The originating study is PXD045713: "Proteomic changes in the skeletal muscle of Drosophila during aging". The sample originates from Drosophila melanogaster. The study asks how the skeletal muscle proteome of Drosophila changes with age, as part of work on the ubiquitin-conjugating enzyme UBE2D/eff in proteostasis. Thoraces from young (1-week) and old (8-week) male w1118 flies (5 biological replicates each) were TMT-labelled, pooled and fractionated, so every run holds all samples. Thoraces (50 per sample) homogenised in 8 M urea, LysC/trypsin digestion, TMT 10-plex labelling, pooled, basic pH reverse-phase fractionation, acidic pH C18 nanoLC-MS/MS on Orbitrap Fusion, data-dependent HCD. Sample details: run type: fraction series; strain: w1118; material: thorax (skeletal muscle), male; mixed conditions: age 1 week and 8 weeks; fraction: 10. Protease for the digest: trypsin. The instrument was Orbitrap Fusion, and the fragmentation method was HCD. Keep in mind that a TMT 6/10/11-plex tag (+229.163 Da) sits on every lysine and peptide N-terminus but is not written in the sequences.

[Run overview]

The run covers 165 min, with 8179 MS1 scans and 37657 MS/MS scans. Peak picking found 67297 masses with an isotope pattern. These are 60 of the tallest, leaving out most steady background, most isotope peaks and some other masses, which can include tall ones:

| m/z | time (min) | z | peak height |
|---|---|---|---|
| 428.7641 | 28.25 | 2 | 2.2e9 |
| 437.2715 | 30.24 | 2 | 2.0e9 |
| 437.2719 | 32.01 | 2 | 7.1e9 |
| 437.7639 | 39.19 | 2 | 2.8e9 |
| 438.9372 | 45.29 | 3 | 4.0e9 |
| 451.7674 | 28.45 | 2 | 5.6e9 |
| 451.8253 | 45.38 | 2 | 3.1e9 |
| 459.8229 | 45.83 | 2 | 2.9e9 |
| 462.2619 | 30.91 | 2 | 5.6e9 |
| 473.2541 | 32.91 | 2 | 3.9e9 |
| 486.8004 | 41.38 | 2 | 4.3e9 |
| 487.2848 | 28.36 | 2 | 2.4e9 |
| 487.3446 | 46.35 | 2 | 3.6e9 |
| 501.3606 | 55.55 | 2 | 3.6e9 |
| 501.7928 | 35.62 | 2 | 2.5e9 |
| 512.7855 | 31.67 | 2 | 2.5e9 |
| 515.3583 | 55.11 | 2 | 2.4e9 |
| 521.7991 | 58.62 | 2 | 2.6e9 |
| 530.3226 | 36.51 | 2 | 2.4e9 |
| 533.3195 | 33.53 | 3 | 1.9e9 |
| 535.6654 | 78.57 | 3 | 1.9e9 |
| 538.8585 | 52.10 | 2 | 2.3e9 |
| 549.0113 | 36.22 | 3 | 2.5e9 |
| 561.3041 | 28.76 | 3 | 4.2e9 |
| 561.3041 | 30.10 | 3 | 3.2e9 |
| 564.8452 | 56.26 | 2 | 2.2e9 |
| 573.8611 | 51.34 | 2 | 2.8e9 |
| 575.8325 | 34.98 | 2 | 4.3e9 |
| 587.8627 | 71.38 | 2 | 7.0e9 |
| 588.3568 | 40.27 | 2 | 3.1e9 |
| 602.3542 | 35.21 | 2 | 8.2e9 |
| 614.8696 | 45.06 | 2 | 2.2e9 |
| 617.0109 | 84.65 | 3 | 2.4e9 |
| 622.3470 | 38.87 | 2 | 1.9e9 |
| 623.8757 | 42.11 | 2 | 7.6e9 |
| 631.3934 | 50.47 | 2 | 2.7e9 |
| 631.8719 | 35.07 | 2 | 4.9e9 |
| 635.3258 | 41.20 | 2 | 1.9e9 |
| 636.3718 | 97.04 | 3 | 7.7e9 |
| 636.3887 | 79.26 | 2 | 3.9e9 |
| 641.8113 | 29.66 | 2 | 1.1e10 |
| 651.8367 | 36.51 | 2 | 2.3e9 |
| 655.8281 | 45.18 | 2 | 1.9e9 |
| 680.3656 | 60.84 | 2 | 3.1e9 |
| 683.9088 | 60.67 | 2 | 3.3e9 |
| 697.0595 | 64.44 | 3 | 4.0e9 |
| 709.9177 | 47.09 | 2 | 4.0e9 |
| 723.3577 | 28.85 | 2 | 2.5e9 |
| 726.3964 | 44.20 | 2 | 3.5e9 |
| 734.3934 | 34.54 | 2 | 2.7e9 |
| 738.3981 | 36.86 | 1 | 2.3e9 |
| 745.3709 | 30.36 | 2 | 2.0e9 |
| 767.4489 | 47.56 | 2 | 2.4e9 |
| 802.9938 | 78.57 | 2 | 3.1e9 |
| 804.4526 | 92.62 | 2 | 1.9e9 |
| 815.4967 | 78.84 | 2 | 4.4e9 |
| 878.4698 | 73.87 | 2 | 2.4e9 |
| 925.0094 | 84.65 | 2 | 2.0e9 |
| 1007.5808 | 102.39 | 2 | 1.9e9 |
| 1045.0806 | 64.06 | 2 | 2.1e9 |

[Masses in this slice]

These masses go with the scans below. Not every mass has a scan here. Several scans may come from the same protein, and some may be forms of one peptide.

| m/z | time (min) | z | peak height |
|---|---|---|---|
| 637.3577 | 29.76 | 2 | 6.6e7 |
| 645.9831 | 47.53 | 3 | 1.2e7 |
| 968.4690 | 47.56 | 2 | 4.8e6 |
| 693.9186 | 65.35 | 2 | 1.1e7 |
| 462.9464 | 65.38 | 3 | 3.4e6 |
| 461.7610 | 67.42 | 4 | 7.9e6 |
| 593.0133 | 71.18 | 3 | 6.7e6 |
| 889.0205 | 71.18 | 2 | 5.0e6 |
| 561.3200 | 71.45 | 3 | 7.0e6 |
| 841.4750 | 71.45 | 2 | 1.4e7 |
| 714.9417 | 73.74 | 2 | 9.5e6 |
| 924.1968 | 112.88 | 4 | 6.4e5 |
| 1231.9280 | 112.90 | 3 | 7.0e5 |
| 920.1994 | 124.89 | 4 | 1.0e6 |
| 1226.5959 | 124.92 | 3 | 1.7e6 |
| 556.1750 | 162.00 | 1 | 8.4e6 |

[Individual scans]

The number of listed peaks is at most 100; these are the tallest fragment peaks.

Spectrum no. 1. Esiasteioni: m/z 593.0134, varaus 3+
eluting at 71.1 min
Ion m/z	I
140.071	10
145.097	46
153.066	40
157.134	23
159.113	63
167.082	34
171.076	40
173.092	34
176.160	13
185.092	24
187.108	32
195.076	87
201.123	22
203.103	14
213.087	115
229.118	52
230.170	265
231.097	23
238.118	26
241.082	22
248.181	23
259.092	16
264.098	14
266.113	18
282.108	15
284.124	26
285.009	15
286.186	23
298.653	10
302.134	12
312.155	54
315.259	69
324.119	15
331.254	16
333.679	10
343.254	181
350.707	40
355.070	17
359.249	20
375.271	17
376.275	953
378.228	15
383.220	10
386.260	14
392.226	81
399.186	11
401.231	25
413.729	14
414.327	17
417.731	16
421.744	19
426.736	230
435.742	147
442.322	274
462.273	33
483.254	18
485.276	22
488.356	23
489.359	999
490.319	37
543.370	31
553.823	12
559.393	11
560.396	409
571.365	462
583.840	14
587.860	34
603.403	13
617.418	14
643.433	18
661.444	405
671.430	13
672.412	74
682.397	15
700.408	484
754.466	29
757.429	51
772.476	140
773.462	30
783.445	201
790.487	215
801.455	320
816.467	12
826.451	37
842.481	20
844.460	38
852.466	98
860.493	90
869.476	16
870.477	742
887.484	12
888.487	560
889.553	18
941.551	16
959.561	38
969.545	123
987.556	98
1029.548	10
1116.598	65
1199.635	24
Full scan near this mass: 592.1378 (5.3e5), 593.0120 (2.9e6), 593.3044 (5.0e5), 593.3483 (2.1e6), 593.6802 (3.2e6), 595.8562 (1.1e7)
What each peak is: y(1) = 376.28, y(2) = 489.36, y(3) = 560.40, y(4) = 661.44, y(5) = 790.49, y(6) = 889.55, b(1) = 343.25, b(2) = 442.32, b(3) = 571.37, b(4) = 700.41, b(5) = 801.46, b(6) = 888.49, b(7) = 987.56, b(8) = 1116.60, y(1)-NH3 = 359.25, y(4)-H2O = 643.43, y(5)-H2O = 772.48, y(5)-NH3 = 773.46, y(7)-NH3 = 959.56, b(4)-H2O = 682.40, b(5)-H2O = 783.45, b(6)-H2O = 870.48, b(7)-H2O = 969.55, b(9)-H2O = 1199.64, a(1) = 315.26, a(2) = 414.33, a(3) = 543.37, a(4) = 672.41, a(6) = 860.49, int TA-CO = 145.10, int SV-CO = 159.11, int TA = 173.09, int SV = 187.11, int VE-CO = 201.12, int ET-CO = 203.10, int ET-H2O = 213.09, int VE = 229.12, int ET = 231.10, int EE-H2O = 241.08, int EE = 259.09, int ETA-H2O = 284.12, int ETA = 302.13, cleaved tag = 230.17
Top hit: IVEETSVETAIK
ID confidence: high, 90%
Protein: Titin (sls, Q9I7U4)

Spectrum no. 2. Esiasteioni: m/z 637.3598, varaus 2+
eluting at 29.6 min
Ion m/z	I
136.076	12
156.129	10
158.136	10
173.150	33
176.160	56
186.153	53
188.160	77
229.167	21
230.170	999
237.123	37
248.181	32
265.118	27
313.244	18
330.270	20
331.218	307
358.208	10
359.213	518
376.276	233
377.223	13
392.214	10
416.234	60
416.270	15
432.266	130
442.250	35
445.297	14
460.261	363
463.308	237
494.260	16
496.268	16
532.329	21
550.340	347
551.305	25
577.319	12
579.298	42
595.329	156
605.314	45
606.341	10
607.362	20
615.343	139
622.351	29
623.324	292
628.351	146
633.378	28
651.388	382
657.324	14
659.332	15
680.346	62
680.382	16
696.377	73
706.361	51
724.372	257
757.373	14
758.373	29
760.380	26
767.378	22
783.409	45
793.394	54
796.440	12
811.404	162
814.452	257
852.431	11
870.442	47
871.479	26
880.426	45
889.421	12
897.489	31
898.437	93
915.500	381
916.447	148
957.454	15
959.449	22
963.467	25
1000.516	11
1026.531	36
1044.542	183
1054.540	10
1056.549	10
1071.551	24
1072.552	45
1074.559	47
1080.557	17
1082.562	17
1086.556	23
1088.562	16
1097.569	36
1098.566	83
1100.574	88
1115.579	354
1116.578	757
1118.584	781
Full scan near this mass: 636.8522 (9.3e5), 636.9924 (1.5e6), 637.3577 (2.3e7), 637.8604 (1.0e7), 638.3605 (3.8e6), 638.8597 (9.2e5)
What each peak is: y(1) = 376.28, y(2) = 463.31, y(3) = 550.34, y(4) = 651.39, y(5) = 814.45, y(6) = 915.50, b(1) = 359.21, b(2) = 460.26, b(3) = 623.32, b(4) = 724.37, b(5) = 811.40, b(6) = 898.44, y(2)-H2O = 445.30, y(3)-H2O = 532.33, y(4)-H2O = 633.38, y(5)-H2O = 796.44, y(6)-H2O = 897.49, b(2)-H2O = 442.25, b(3)-H2O = 605.31, b(4)-H2O = 706.36, b(5)-H2O = 793.39, b(6)-H2O = 880.43, a(1) = 331.22, a(2) = 432.27, a(3) = 595.33, a(4) = 696.38, a(5) = 783.41, a(6) = 870.44, parent-H2O++ = 628.35, int TY-CO = 237.12, int TY = 265.12, imm(Y) = 136.08, cleaved tag = 230.17
Top hit: ETYTSSK
ID confidence: high, 90%
Protein: Titin (sls, Q9I7U4)

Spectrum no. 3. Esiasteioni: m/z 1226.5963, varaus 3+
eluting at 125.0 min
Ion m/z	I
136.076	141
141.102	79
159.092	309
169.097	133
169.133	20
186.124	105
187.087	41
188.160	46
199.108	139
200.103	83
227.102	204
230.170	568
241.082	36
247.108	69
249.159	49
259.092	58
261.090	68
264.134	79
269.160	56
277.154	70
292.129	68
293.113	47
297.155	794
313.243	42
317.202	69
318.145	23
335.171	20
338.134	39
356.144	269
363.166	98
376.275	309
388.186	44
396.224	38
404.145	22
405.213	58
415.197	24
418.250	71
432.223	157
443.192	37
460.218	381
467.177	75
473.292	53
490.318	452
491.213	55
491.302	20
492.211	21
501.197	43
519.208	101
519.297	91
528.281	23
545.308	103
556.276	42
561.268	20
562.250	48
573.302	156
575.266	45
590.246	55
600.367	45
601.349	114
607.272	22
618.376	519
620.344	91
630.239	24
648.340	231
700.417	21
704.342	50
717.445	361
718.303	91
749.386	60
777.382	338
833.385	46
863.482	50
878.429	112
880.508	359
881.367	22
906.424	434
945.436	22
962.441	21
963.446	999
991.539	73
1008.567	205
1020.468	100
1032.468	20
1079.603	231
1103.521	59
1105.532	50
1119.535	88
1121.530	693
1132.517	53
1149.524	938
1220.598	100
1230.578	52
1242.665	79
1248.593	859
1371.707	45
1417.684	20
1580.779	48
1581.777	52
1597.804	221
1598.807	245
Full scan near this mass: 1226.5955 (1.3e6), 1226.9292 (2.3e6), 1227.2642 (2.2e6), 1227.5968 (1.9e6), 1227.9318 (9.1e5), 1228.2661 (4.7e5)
What each peak is: y(1) = 376.28, y(2) = 490.32, y(3) = 618.38, y(4) = 717.45, y(5) = 880.51, y(6) = 1008.57, y(7) = 1079.60, y(8) = 1242.67, y(9) = 1371.71, y(11) = 1597.80, b(1) = 317.20, b(2) = 418.25, b(3) = 519.30, b(4) = 648.34, b(5) = 777.38, b(6) = 906.42, b(7) = 963.45, b(8) = 1149.52, b(9) = 1248.59, y(2)-NH3 = 473.29, y(3)-H2O = 600.37, y(3)-NH3 = 601.35, y(4)-NH3 = 700.42, y(5)-NH3 = 863.48, y(6)-NH3 = 991.54, y(11)-NH3 = 1580.78, b(7)-H2O = 945.44, b(9)-H2O = 1230.58, a(3) = 491.30, a(4) = 620.34, a(5) = 749.39, a(6) = 878.43, a(8) = 1121.53, parent-H2O+++ = 1220.60, int PA-CO = 141.10, int PA = 169.10, int EP-CO = 199.11, int AQ = 200.10, int EP = 227.10, int EE-H2O = 241.08, int YL-CO = 249.16, int EE = 259.09, int ME = 261.09, int QY-CO = 264.13, int YL = 277.15, int QY = 292.13, int EY = 293.11, int PAQ = 297.16, int EPE-H2O = 338.13, int EPE = 356.14, int AQY = 363.17, int VPAQ = 396.22, int QYL = 405.21, int PAQY = 460.22, int EYAQ = 492.21, int PEEY = 519.21, int PAQYL = 573.30, int PEEYA = 590.25, int PAQYLM = 704.34, int PEEYAQ = 718.30, imm(Y) = 136.08, imm(W) = 159.09, cleaved tag = 230.17, y(11)-NH3 isotope = 1581.78, y(11) isotope = 1598.81
Top hit: STTEEEGWVPAQYLMEPEEYAQYVQNK
ID confidence: very high, 99%
Protein: Titin (sls, Q9I7U4)

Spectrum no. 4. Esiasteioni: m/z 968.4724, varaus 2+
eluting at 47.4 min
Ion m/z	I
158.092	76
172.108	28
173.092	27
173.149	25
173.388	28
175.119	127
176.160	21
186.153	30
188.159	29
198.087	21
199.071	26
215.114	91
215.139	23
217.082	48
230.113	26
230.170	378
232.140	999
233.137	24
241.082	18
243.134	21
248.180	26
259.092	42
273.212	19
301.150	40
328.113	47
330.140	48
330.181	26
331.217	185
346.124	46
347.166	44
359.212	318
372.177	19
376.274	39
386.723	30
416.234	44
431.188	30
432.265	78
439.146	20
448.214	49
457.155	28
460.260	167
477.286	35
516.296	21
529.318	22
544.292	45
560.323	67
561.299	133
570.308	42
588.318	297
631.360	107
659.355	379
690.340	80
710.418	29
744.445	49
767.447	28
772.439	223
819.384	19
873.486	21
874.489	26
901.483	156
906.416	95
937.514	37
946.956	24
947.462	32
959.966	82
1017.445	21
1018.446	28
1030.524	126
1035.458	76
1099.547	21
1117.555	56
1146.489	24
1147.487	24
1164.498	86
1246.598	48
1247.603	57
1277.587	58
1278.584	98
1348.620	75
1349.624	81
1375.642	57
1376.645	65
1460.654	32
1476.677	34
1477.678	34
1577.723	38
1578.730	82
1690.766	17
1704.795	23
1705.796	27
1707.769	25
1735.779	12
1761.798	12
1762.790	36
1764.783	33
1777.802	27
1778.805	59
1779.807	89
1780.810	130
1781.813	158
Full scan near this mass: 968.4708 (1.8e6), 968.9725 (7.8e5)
What each peak is: y(1) = 175.12, y(2) = 232.14, y(3) = 347.17, y(4) = 448.21, y(5) = 561.30, y(6) = 690.34, y(7) = 819.38, y(8) = 906.42, y(9) = 1035.46, y(10) = 1164.50, y(11) = 1277.59, y(12) = 1348.62, y(13) = 1476.68, y(14) = 1577.72, b(1) = 359.21, b(2) = 460.26, b(3) = 588.32, b(4) = 659.36, b(5) = 772.44, b(6) = 901.48, b(7) = 1030.52, b(8) = 1117.56, b(9) = 1246.60, b(10) = 1375.64, b(13) = 1704.80, y(1)-NH3 = 158.09, y(2)-NH3 = 215.11, y(3)-NH3 = 330.14, y(4)-NH3 = 431.19, y(9)-H2O = 1017.45, y(10)-H2O = 1146.49, b(3)-H2O = 570.31, b(8)-H2O = 1099.55, a(1) = 331.22, a(2) = 432.27, a(3) = 560.32, a(4) = 631.36, a(5) = 744.45, a(6) = 873.49, int ES-H2O = 199.07, int LT = 215.14, int ES = 217.08, int TQ = 230.11, int EE-H2O = 241.08, int IE = 243.13, int EE = 259.09, int TQA = 301.15, int EES-H2O = 328.11, int EES = 346.12, int IEE = 372.18, cleaved tag = 230.17, y(10)-H2O isotope = 1147.49, b(9) isotope = 1247.60, y(12) isotope = 1349.62, b(10) isotope = 1376.65, y(13) isotope = 1477.68, b(13) isotope = 1705.80
Top hit: ETQAIEESEELTDGR
ID confidence: very high, 99%
Protein: Titin (sls, Q9I7U4)

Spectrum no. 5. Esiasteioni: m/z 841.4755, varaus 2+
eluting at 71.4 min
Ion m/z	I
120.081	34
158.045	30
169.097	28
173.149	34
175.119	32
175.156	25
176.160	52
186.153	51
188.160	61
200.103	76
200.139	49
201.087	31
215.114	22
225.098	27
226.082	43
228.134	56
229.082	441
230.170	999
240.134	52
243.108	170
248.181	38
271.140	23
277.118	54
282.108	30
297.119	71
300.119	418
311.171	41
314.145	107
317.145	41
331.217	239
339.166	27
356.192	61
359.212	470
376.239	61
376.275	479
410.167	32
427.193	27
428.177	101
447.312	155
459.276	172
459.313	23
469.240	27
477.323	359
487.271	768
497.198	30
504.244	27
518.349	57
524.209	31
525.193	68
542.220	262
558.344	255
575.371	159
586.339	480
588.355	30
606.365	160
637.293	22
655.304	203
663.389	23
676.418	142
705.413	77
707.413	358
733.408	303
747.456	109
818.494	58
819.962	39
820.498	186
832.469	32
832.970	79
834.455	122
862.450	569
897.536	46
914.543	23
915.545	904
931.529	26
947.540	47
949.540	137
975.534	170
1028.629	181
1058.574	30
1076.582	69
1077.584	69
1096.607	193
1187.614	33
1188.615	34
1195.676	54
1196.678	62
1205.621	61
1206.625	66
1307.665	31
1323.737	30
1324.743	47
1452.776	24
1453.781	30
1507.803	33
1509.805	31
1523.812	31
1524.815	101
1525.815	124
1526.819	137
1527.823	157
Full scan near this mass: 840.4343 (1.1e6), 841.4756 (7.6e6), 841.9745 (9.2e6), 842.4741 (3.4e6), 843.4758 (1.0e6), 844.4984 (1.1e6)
What each peak is: y(1) = 376.28, y(2) = 477.32, y(3) = 606.37, y(4) = 707.41, y(5) = 820.50, y(6) = 949.54, y(7) = 1096.61, y(8) = 1195.68, y(9) = 1323.74, b(1) = 359.21, b(2) = 487.27, b(3) = 586.34, b(4) = 733.41, b(5) = 862.45, b(6) = 975.53, b(7) = 1076.58, b(8) = 1205.62, y(2)-H2O = 459.31, y(3)-H2O = 588.36, y(6)-H2O = 931.53, b(7)-H2O = 1058.57, b(8)-H2O = 1187.61, a(1) = 331.22, a(2) = 459.28, a(3) = 558.34, a(4) = 705.41, a(5) = 834.46, a(6) = 947.54, parent-H2O++ = 832.47, int QV-CO = 200.14, int QV = 228.13, int FE = 277.12, int QVFE = 504.24, imm(F) = 120.08, cleaved tag = 230.17, b(7) isotope = 1077.58, b(8)-H2O isotope = 1188.62, y(8) isotope = 1196.68, b(8) isotope = 1206.63, y(9) isotope = 1324.74
Top hit: EQVFEITETK
ID confidence: very high, 99%
Protein: Titin (sls, Q9I7U4)

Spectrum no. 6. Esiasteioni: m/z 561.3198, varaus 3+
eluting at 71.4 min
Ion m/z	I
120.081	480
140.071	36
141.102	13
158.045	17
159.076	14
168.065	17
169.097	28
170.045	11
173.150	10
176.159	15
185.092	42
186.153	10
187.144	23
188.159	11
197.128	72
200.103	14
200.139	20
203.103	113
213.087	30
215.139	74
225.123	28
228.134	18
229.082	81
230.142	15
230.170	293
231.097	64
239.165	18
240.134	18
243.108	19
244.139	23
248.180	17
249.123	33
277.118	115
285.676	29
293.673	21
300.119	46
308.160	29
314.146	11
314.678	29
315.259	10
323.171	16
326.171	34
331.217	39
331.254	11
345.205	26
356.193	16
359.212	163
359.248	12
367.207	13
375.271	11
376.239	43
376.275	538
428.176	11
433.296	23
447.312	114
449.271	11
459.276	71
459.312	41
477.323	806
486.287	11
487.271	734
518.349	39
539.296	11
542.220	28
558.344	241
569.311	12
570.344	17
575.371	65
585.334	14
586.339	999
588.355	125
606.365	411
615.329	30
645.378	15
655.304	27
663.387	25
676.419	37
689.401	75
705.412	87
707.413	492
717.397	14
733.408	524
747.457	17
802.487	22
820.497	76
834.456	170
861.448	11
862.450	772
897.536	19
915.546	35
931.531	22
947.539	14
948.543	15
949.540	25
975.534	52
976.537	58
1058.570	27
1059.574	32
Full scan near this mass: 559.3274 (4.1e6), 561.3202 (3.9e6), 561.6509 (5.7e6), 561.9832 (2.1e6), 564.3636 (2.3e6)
Same neutral mass as scan 5, in a different charge state and at about the same time. Recurring here: that scan's b(5), b(6), y(1), y(2), y(3), y(4), y(5) and y(6).
What each peak is: y(1) = 376.28, y(2) = 477.32, y(2)++ = 239.17, y(3) = 606.37, y(4) = 707.41, y(5) = 820.50, y(6) = 949.54, b(1) = 359.21, b(2) = 487.27, b(3) = 586.34, b(4) = 733.41, b(5) = 862.45, b(6) = 975.53, y(1)-NH3 = 359.25, y(2)-H2O = 459.31, y(3)-H2O = 588.36, y(4)-H2O = 689.40, y(4)-H2O++ = 345.21, y(5)-H2O = 802.49, y(6)-H2O = 931.53, b(3)-NH3 = 569.31, b(7)-H2O = 1058.57, a(1) = 331.22, a(2) = 459.28, a(3) = 558.34, a(4) = 705.41, a(5) = 834.46, a(6) = 947.54, int IT-CO = 187.14, int IT-H2O = 197.13, int QV-CO = 200.14, int TE-CO = 203.10, int TE-H2O = 213.09, int IT = 215.14, int QV = 228.13, int TE = 231.10, int FE-CO = 249.12, int FE = 277.12, imm(F) = 120.08, cleaved tag = 230.17, a(6) isotope = 948.54, b(6) isotope = 976.54, b(7)-H2O isotope = 1059.57
Top hit: EQVFEITETK
ID confidence: very high, 99%
Protein: Titin (sls, Q9I7U4)

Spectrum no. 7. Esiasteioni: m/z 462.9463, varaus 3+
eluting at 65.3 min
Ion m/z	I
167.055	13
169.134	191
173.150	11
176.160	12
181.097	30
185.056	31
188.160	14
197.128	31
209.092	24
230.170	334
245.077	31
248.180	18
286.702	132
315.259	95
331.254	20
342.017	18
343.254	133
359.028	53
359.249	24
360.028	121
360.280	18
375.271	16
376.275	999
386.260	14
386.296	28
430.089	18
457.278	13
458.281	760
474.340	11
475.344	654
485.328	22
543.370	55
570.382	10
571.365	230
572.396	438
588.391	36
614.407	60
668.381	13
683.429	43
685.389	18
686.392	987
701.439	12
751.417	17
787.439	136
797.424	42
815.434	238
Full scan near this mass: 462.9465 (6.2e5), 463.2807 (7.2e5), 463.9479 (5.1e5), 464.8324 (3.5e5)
What each peak is: y(1) = 376.28, y(2) = 475.34, y(3) = 572.40, y(3)++ = 286.70, y(4) = 701.44, b(1) = 343.25, b(2) = 458.28, b(3) = 571.37, b(4) = 686.39, b(5) = 815.43, y(1)-NH3 = 359.25, y(4)-H2O = 683.43, b(4)-H2O = 668.38, b(5)-H2O = 797.42, a(1) = 315.26, a(3) = 543.37, a(5) = 787.44, int PV-CO = 169.13, int PV = 197.13, int DE = 245.08, cleaved tag = 230.17
Top hit: IDLDEPVK
ID confidence: very high, 99%
Protein: Titin (sls, Q9I7U4)

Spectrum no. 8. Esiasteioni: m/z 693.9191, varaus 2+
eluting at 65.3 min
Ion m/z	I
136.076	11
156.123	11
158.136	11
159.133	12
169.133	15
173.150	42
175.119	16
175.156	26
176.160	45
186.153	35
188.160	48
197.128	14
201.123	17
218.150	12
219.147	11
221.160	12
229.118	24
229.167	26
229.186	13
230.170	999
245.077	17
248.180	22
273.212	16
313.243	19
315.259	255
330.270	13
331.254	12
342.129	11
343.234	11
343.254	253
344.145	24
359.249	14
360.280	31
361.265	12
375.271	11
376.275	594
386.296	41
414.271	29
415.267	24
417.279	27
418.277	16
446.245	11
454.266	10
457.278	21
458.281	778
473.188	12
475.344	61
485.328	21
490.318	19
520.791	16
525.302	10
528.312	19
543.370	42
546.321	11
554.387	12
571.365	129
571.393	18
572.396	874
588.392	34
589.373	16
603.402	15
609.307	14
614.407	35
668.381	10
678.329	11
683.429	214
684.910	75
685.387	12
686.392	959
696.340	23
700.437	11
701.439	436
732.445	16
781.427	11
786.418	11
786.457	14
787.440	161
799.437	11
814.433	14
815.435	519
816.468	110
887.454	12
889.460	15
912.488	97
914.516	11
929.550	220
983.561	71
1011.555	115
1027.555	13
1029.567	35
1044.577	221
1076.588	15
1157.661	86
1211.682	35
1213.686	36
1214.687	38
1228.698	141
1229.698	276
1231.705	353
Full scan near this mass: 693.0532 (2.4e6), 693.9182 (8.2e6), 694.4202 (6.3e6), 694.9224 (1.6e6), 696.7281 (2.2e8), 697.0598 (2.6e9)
Same neutral mass as scan 7, in a different charge state and at about the same time. Shared peaks include that scan's b(2), b(3), b(4), b(5), y(1), y(2), y(3) and y(4).
What each peak is: y(1) = 376.28, y(2) = 475.34, y(3) = 572.40, y(4) = 701.44, y(5) = 816.47, y(6) = 929.55, y(7) = 1044.58, b(1) = 343.25, b(2) = 458.28, b(3) = 571.37, b(4) = 686.39, b(5) = 815.44, b(6) = 912.49, b(7) = 1011.56, y(1)-NH3 = 359.25, y(3)-H2O = 554.39, y(4)-H2O = 683.43, y(5)-NH3 = 799.44, y(7)-NH3 = 1027.56, b(4)-H2O = 668.38, a(1) = 315.26, a(3) = 543.37, a(5) = 787.44, a(7) = 983.56, parent-H2O++ = 684.91, int PV-CO = 169.13, int PV = 197.13, int DL-CO = 201.12, int DL = 229.12, int DE = 245.08, int DEP = 342.13, int DLD = 344.15, int DLDE = 473.19, cleaved tag = 230.17
Top hit: IDLDEPVK
ID confidence: very high, 99%
Protein: Titin (sls, Q9I7U4)

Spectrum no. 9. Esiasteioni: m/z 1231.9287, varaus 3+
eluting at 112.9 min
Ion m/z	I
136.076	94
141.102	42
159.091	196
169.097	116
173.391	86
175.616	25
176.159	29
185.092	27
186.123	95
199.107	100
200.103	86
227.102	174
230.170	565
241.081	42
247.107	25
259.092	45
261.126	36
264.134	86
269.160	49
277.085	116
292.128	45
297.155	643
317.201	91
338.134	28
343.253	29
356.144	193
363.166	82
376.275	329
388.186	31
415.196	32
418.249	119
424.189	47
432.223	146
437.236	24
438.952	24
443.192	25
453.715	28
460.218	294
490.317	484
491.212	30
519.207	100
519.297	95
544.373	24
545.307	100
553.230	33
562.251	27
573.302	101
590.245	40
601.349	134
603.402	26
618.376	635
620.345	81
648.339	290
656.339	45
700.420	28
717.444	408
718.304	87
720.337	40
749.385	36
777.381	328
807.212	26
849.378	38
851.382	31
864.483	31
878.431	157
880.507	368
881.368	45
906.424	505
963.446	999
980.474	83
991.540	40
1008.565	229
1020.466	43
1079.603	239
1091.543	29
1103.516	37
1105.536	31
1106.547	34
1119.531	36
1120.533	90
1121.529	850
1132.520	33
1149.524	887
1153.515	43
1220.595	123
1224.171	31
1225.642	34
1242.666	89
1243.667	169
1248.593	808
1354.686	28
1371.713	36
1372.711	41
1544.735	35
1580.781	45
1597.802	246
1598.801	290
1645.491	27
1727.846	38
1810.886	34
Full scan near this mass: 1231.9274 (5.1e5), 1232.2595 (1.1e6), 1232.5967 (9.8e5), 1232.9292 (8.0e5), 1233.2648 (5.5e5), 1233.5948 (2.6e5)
Compared with scan 3, this peptide measures about 16.00 Da heavier. Recurring here: that scan's y(3), y(4), y(5), y(6), y(7), y(8), y(9) and y(11).
What each peak is: y(1) = 376.28, y(2) = 490.32, y(3) = 618.38, y(4) = 717.44, y(5) = 880.51, y(6) = 1008.57, y(7) = 1079.60, y(8) = 1242.67, y(9) = 1371.71, y(11) = 1597.80, b(1) = 317.20, b(2) = 418.25, b(3) = 519.30, b(4) = 648.34, b(5) = 777.38, b(6) = 906.42, b(7) = 963.45, b(8) = 1149.52, b(9) = 1248.59, b(12) = 1544.74, y(3)-NH3 = 601.35, y(4)-NH3 = 700.42, y(6)-NH3 = 991.54, y(8)-NH3 = 1225.64, y(9)-NH3 = 1354.69, y(11)-NH3 = 1580.78, a(4) = 620.35, a(5) = 749.39, a(6) = 878.43, a(8) = 1121.53, a(9) = 1220.60, int PA-CO = 141.10, int PA = 169.10, int EP-CO = 199.11, int AQ = 200.10, int EP = 227.10, int EE-H2O = 241.08, int EE = 259.09, int LM[+15.9949] = 261.13, int QY-CO = 264.13, int M[+15.9949]E = 277.09, int QY = 292.13, int PAQ = 297.16, int EPE-H2O = 338.13, int EPE = 356.14, int AQY = 363.17, int YLM[+15.9949] = 424.19, int PAQY = 460.22, int PEEY = 519.21, int YLM[+15.9949]E = 553.23, int PAQYL = 573.30, int PEEYA = 590.25, int PEEYAQ = 718.30, int PAQYLM[+15.9949] = 720.34, imm(Y) = 136.08, imm(W) = 159.09, cleaved tag = 230.17, y(9) isotope = 1372.71, y(11) isotope = 1598.80
Top hit: STTEEEGWVPAQYLM[+15.9949]EPEEYAQYVQNK
ID confidence: very high, 99%
Protein: Titin (sls, Q9I7U4)

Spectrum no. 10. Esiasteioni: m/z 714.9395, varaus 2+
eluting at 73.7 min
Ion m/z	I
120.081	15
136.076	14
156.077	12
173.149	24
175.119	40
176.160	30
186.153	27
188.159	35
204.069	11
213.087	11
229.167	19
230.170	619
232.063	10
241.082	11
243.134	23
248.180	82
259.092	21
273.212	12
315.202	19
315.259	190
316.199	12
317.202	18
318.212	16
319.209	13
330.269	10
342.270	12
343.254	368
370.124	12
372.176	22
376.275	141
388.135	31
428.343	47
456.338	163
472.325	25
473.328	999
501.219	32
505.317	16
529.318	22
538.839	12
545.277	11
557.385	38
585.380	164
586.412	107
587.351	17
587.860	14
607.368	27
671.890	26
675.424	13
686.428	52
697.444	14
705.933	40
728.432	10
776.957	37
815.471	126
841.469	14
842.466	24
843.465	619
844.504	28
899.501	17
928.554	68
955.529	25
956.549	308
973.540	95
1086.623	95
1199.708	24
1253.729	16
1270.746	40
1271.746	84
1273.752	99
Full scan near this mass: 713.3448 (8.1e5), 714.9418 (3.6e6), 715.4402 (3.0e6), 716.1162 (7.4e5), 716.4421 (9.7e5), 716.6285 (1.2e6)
What each peak is: y(1) = 376.28, y(2) = 473.33, y(3) = 586.41, y(5) = 844.50, y(6) = 973.54, y(7) = 1086.62, b(1) = 343.25, b(2) = 456.34, b(3) = 585.38, b(5) = 843.47, b(6) = 956.55, y(4)-H2O = 697.44, y(6)-H2O = 955.53, a(1) = 315.26, a(2) = 428.34, a(3) = 557.39, a(5) = 815.47, a(6) = 928.55, parent-H2O++ = 705.93, int EE-H2O = 241.08, int IE = 243.13, int EE = 259.09, int EEE-H2O = 370.12, int IEE = 372.18, int EEE = 388.14, int IEEE = 501.22, cleaved tag = 230.17
Top hit: LIEEEIPK
ID confidence: high, 85%
Could also be: none of these - very low, 15%
Protein: Titin (sls, Q9I7U4)

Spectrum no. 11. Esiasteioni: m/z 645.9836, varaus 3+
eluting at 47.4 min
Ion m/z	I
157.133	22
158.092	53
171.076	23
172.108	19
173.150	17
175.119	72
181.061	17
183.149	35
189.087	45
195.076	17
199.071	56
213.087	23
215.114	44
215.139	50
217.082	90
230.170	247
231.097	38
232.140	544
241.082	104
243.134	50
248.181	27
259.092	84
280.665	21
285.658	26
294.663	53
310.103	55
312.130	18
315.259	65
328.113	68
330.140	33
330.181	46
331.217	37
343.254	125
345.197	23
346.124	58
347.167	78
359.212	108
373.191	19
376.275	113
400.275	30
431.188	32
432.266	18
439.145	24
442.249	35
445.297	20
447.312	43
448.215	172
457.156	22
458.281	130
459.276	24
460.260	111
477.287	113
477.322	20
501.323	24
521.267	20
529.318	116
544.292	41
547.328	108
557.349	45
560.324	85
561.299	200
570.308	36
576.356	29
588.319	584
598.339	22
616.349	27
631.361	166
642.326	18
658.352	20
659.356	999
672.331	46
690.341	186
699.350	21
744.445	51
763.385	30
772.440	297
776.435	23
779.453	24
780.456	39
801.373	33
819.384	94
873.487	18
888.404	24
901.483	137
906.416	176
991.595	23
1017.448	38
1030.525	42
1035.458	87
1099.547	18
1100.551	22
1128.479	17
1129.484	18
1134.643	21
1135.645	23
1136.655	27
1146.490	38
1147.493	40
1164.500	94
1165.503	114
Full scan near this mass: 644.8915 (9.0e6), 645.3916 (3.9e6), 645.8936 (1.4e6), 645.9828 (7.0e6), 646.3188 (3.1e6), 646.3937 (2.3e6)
Same neutral mass as scan 4, at another charge and at about the same time. Shared peaks include that scan's y(3), y(4), y(5), y(6), y(7), y(8), y(9) and y(10).
What each peak is: y(1) = 175.12, y(2) = 232.14, y(3) = 347.17, y(4) = 448.22, y(5) = 561.30, y(6) = 690.34, y(7) = 819.38, y(8) = 906.42, y(9) = 1035.46, y(10) = 1164.50, b(1) = 359.21, b(2) = 460.26, b(3) = 588.32, b(4) = 659.36, b(5) = 772.44, b(6) = 901.48, b(7) = 1030.53, y(1)-NH3 = 158.09, y(2)-NH3 = 215.11, y(3)-NH3 = 330.14, y(4)-NH3 = 431.19, y(6)-H2O = 672.33, y(7)-H2O = 801.37, y(8)-H2O = 888.40, y(9)-H2O = 1017.45, y(10)-H2O = 1146.49, b(2)-H2O = 442.25, b(3)-H2O = 570.31, b(4)-NH3 = 642.33, b(8)-H2O = 1099.55, a(1) = 331.22, a(2) = 432.27, a(3) = 560.32, a(4) = 631.36, a(5) = 744.45, a(6) = 873.49, int ES-CO = 189.09, int ES-H2O = 199.07, int LT = 215.14, int ES = 217.08, int EE-CO = 231.10, int EE-H2O = 241.08, int IE = 243.13, int EE = 259.09, int EES-H2O = 328.11, int EES = 346.12, cleaved tag = 230.17, b(8)-H2O isotope = 1100.55, y(10)-H2O isotope = 1147.49, y(10) isotope = 1165.50
Top hit: ETQAIEESEELTDGR
ID confidence: very high, 99%
Protein: Titin (sls, Q9I7U4)

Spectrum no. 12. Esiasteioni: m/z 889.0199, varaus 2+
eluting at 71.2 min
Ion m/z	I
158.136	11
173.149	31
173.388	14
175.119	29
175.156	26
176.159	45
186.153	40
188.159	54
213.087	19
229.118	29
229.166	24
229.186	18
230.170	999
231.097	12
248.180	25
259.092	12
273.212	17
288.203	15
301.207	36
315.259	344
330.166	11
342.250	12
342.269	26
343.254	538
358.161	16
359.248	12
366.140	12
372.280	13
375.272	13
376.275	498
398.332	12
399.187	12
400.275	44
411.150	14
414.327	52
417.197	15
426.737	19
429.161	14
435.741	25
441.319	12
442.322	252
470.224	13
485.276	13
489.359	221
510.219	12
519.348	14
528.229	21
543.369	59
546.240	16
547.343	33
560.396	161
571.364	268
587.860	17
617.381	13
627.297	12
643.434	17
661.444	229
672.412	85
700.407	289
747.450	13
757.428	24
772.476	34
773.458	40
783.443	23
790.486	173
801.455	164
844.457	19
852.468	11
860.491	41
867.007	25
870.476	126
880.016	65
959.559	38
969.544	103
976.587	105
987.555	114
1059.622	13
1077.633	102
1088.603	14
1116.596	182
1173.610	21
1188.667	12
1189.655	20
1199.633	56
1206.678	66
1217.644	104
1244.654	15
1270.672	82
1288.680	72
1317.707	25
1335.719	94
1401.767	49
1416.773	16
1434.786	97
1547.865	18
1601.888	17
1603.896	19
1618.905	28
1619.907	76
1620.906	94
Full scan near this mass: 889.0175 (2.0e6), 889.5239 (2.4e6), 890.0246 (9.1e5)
The same neutral mass as scan 1, in a different charge state and at about the same time. Shared peaks include that scan's b(5), b(7), b(8), y(1), y(2), y(3), y(4) and y(5).
What each peak is: y(1) = 376.28, y(2) = 489.36, y(3) = 560.40, y(4) = 661.44, y(5) = 790.49, y(7) = 976.59, y(8) = 1077.63, y(9) = 1206.68, y(10) = 1335.72, y(11) = 1434.79, b(1) = 343.25, b(2) = 442.32, b(3) = 571.36, b(4) = 700.41, b(5) = 801.46, b(7) = 987.56, b(8) = 1116.60, b(9) = 1217.64, b(10) = 1288.68, b(11) = 1401.77, y(1)-NH3 = 359.25, y(4)-H2O = 643.43, y(5)-H2O = 772.48, y(5)-NH3 = 773.46, y(7)-NH3 = 959.56, y(8)-H2O = 1059.62, y(9)-H2O = 1188.67, y(9)-NH3 = 1189.66, y(10)-H2O = 1317.71, y(11)-H2O = 1416.77, b(5)-H2O = 783.44, b(6)-H2O = 870.48, b(7)-H2O = 969.54, b(9)-H2O = 1199.63, b(10)-H2O = 1270.67, a(1) = 315.26, a(2) = 414.33, a(3) = 543.37, a(4) = 672.41, a(8) = 1088.60, parent-H2O++ = 880.02, int ET-H2O = 213.09, int VE = 229.12, int ET = 231.10, int EE = 259.09, int VET = 330.17, int VEE = 358.16, int ETSV = 417.20, cleaved tag = 230.17
Top hit: IVEETSVETAIK
ID confidence: very high, 99%
Protein: Titin (sls, Q9I7U4)

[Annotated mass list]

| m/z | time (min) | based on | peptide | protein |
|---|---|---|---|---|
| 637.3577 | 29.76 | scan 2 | ETYTSSK | sls |
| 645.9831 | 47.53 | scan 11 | ETQAIEESEELTDGR | sls |
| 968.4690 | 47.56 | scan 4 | ETQAIEESEELTDGR | sls |
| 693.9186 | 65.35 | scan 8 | IDLDEPVK | sls |
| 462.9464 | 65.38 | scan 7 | IDLDEPVK | sls |
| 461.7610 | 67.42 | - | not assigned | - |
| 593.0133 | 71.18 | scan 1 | IVEETSVETAIK | sls |
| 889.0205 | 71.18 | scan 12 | IVEETSVETAIK | sls |
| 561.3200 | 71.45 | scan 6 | EQVFEITETK | sls |
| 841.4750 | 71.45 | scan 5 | EQVFEITETK | sls |
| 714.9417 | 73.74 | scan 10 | LIEEEIPK | sls |
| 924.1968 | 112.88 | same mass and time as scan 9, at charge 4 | STTEEEGWVPAQYLM[+15.9949]EPEEYAQYVQNK | sls |
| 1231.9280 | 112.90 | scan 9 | STTEEEGWVPAQYLM[+15.9949]EPEEYAQYVQNK | sls |
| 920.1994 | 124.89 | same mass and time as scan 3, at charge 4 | STTEEEGWVPAQYLMEPEEYAQYVQNK | sls |
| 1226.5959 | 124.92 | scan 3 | STTEEEGWVPAQYLMEPEEYAQYVQNK | sls |
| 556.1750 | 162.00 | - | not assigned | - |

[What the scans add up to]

- Scans 1, 2, 3, 4, 5, 6, 7, 8, 9, 10, 11 and 12: 7 peptides of Titin (sls, Q9I7U4). These scans cover residues 7401-7407, 8900-8914, 13023-13032, 13943-13950, 14576-14583, 15511-15522 and 16452-16478 of its 18141 residues.